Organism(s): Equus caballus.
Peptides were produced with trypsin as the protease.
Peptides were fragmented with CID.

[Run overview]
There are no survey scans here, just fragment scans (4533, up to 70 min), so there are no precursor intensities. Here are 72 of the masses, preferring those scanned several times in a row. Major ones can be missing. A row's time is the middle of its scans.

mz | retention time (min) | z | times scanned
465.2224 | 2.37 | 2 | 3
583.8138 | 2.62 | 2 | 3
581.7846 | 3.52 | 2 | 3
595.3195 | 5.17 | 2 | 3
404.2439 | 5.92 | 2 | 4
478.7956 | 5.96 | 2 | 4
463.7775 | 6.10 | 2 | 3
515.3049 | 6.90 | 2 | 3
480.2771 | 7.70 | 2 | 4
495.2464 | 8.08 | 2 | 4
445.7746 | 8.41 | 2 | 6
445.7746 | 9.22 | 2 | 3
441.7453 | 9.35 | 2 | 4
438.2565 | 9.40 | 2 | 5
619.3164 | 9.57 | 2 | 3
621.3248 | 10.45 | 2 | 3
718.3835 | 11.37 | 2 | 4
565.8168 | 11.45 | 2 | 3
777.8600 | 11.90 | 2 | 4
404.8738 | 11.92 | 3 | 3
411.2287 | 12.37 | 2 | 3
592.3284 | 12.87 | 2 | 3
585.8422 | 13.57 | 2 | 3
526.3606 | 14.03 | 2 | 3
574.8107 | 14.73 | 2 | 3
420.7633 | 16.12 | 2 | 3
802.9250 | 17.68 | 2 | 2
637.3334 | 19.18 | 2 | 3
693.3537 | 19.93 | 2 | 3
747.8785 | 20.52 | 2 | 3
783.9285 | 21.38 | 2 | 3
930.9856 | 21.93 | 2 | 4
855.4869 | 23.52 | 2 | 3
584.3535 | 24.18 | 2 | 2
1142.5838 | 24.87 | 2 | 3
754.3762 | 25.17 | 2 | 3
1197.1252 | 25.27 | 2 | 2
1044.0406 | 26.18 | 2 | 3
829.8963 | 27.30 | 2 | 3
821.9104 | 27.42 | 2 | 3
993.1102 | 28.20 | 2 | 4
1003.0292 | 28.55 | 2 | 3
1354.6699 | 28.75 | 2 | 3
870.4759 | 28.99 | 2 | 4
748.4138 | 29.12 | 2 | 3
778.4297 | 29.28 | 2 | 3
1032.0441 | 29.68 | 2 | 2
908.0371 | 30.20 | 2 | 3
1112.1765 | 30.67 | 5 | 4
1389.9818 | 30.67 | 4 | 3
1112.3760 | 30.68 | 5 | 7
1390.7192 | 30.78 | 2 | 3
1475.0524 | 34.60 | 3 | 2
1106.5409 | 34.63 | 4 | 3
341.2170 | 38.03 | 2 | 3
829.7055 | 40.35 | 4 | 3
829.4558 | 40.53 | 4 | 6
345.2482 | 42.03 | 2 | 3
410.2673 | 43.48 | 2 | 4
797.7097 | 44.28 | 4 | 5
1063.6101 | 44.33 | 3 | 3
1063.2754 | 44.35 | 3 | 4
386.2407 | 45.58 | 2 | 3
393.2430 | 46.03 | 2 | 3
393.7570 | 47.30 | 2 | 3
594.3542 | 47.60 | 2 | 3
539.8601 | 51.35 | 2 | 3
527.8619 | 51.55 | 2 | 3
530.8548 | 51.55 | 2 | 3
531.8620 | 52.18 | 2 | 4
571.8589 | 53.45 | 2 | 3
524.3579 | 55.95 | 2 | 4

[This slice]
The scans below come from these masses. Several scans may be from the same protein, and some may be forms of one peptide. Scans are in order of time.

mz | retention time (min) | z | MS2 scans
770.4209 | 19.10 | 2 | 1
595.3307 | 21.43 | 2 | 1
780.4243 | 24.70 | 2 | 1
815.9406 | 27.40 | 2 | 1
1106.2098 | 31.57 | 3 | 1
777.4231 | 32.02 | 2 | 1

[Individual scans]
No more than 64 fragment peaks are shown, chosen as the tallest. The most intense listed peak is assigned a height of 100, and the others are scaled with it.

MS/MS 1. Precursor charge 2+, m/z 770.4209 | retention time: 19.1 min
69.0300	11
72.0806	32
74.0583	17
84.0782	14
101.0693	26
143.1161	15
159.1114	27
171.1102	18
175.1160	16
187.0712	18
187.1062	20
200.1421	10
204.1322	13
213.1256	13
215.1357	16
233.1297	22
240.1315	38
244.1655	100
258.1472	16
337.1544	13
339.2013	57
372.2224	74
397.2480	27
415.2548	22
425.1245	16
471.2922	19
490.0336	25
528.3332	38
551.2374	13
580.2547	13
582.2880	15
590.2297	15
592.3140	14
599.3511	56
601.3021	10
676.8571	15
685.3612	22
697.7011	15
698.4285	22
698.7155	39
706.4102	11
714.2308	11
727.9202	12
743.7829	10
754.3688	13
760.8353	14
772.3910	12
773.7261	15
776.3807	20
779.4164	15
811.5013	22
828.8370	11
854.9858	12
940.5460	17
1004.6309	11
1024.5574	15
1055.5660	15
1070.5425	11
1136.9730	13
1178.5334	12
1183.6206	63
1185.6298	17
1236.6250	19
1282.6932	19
Peak annotations:
244.1655,y_2
372.2224,y_3
471.2922,y_4
599.3511,y_5
698.4285,y_6
811.5013,y_7
940.5460,y_8
1055.5660,y_9
1183.6206,y_10
592.3140,y_10++
1282.6932,y_11
685.3612,y_12++
171.1102,b_2
258.1472,b_3
676.8571,y_12-NH3++
240.1315,b_3-H2O
339.2013,b_4-H2O
582.2880,b_6-H2O
143.1161,a_2
159.1114,internal-VS-CO
187.1062,internal-VS
72.0806,V immonium
101.0693,Q immonium
Best match: AVSVQDELVQVQPK
Estimated probability: 99%
Also possible: none
Source protein: Dynein axonemal heavy chain 8 (DNAH8, F6XL90)

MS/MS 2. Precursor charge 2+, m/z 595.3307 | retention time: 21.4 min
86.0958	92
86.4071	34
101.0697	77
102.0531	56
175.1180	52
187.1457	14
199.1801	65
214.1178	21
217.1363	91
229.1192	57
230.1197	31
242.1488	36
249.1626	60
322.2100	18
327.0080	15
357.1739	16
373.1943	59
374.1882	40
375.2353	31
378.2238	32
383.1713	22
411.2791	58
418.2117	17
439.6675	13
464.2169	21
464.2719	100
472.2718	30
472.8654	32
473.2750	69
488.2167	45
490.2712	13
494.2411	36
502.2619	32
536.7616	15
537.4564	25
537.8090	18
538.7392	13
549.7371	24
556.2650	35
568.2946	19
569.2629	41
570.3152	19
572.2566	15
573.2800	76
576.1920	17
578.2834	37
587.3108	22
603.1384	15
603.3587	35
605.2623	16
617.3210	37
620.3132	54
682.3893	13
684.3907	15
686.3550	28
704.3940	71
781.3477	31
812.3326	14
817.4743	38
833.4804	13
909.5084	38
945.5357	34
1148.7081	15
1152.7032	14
Peak annotations:
175.1180,y_1
490.2712,y_4
704.3940,y_6
817.4743,y_7
945.5357,y_8
473.2750,y_8++
373.1943,b_3
587.3108,b_5
464.2719,y_8-H2O++
682.3893,b_6-H2O
217.1363,a_2
86.0958,L/I immonium
101.0697,Q immonium
Best match: MIQLTLEVSR
Estimated probability: 99%
Also possible: none
Source protein: Dynein axonemal heavy chain 8 (DNAH8, F6XL90)

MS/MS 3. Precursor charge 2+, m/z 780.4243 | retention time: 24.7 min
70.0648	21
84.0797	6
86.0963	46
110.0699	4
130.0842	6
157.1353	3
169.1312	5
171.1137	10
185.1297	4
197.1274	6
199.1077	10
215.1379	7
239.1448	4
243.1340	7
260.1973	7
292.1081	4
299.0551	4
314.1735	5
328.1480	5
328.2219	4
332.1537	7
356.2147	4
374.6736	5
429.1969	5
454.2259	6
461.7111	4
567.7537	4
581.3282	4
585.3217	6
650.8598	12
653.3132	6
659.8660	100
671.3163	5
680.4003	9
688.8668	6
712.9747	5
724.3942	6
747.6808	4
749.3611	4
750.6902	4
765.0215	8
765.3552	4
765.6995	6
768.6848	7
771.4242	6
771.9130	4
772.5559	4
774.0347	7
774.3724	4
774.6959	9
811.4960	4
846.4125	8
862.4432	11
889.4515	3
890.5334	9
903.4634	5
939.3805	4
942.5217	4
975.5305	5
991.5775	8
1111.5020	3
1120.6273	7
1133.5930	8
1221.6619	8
Peak annotations:
749.3611,y_6
862.4432,y_7
975.5305,y_8
1133.5930,y_10
185.1297,b_2
585.3217,b_6
811.4960,b_8
942.5217,b_9
680.4003,b_7-H2O
157.1353,a_2
771.4242,precursor-H2O++
771.9130,precursor-NH3++
314.1735,internal-AIE
328.2219,internal-TII
86.0963,L/I immonium
Best match: LAIEGTIIMSENLR
Estimated probability: 90%
Also possible: none
Source protein: Dynein axonemal heavy chain 8 (DNAH8, F6XL90)
Probable co-eluting peptide: ELPTETPLVSAYLK/2 at m/z 780.93, with b_2 243.1340, y_2 260.1973, y_5 581.3282, y_8 890.5334, y_9 991.5775, y_10 1120.6273

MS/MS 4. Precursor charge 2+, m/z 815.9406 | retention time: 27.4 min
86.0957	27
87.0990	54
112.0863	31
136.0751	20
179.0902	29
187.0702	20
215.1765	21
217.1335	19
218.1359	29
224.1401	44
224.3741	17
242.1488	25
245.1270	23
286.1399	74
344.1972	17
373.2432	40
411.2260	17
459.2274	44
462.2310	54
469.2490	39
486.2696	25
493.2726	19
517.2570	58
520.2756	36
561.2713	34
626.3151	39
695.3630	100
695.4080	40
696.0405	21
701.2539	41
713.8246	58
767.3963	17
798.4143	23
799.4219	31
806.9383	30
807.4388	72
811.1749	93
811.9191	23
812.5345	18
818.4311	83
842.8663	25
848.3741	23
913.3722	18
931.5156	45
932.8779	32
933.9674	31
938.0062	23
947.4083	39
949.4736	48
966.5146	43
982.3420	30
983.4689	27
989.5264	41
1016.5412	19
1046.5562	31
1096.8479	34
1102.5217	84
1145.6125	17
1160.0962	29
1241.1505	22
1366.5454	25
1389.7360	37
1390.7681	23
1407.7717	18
Peak annotations:
462.2310,y_4
818.4311,y_8
931.5156,y_9
1046.5562,y_10
1145.6125,y_11
1389.7360,y_13
695.3630,y_13++
242.1488,b_2
486.2696,b_4
224.1401,b_2-H2O
469.2490,b_4-NH3
806.9383,precursor-H2O++
807.4388,precursor-NH3++
344.1972,internal-PFV
86.0957,L/I immonium
112.0863,R-NH3 immonium
Best match: QLPFVDISVAVATDR
Estimated probability: 90%
Also possible: none
Source protein: Dihydrolipoamide acetyltransferase component of pyruvate dehydrogenase complex (PDHX, A0A3Q2H4F7)

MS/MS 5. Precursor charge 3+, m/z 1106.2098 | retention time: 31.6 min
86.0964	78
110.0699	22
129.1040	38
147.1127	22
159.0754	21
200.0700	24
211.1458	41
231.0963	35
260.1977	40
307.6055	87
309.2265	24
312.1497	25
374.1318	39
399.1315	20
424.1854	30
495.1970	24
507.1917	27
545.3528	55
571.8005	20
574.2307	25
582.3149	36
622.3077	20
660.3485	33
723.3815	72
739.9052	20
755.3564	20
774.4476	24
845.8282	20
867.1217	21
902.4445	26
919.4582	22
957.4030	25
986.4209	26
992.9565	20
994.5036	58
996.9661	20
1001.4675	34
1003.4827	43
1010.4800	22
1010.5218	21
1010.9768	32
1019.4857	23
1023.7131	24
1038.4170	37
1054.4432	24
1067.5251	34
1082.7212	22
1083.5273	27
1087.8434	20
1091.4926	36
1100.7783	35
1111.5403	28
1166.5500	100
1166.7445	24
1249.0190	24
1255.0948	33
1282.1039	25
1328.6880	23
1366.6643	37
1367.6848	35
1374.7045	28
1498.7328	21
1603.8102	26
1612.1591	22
Peak annotations:
147.1127,y_1
260.1977,y_2
660.3485,y_6
1003.4827,y_9
1166.5500,y_10
1366.6643,y_12
231.0963,b_2
1374.7045,b_12
723.3815,b_13++
1603.8102,b_15
1019.4857,b_19++
571.8005,b_10-H2O++
622.3077,b_11-H2O++
1010.4800,b_19-H2O++
1010.9768,b_19-NH3++
1067.5251,b_20-NH3++
86.0964,L/I immonium
Best match: TEEKPIFSLDTIASAESMSIYDDIDADVLK
Estimated probability: 90%
Also possible: none
Source protein: ATP synthase subunit gamma (ATP5F1C, A0A3Q2HP00)

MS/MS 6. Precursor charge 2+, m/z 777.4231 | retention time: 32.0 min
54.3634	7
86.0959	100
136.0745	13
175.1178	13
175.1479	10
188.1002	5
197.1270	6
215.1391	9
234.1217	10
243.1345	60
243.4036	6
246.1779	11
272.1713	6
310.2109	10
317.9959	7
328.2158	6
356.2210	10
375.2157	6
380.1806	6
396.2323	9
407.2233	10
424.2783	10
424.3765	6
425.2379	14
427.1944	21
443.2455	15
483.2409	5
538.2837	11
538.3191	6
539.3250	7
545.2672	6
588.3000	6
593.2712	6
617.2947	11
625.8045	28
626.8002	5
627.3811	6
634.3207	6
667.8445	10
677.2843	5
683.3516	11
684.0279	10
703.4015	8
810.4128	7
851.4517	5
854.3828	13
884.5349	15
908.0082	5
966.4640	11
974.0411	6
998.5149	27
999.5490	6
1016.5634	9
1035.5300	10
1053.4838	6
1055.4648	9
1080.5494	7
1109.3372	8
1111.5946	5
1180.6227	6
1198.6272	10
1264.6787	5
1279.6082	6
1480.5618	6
Peak annotations:
246.1779,y_2
538.2837,y_4
851.4517,y_7
998.5149,y_8
1111.5946,y_9
1198.6272,y_10
243.1345,b_2
356.2210,b_3
443.2455,b_4
703.4015,b_6
1016.5634,b_9
1180.6227,y_10-H2O
425.2379,b_4-H2O
538.3191,b_5-H2O
215.1391,a_2
86.0959,L/I immonium
136.0745,Y immonium
Best match: ELISIFEAIYEVK
Estimated probability: 99%
Also possible: none
Source protein: Dynein axonemal heavy chain 8 (DNAH8, F6XL90)

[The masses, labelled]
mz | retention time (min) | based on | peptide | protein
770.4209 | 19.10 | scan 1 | AVSVQDELVQVQPK | DNAH8
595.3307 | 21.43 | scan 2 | MIQLTLEVSR | DNAH8
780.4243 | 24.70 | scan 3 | LAIEGTIIMSENLR | DNAH8
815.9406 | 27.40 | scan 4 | QLPFVDISVAVATDR | PDHX
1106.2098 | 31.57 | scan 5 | TEEKPIFSLDTIASAESMSIYDDIDADVLK | ATP5F1C
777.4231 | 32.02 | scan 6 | ELISIFEAIYEVK | DNAH8

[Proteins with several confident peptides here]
- Scans 1, 2, 3 and 6: 4 peptides of Dynein axonemal heavy chain 8 (DNAH8, F6XL90). These scans cover residues 1002-1014, 1140-1149, 1411-1424 and 4513-4526 of its 4722 residues.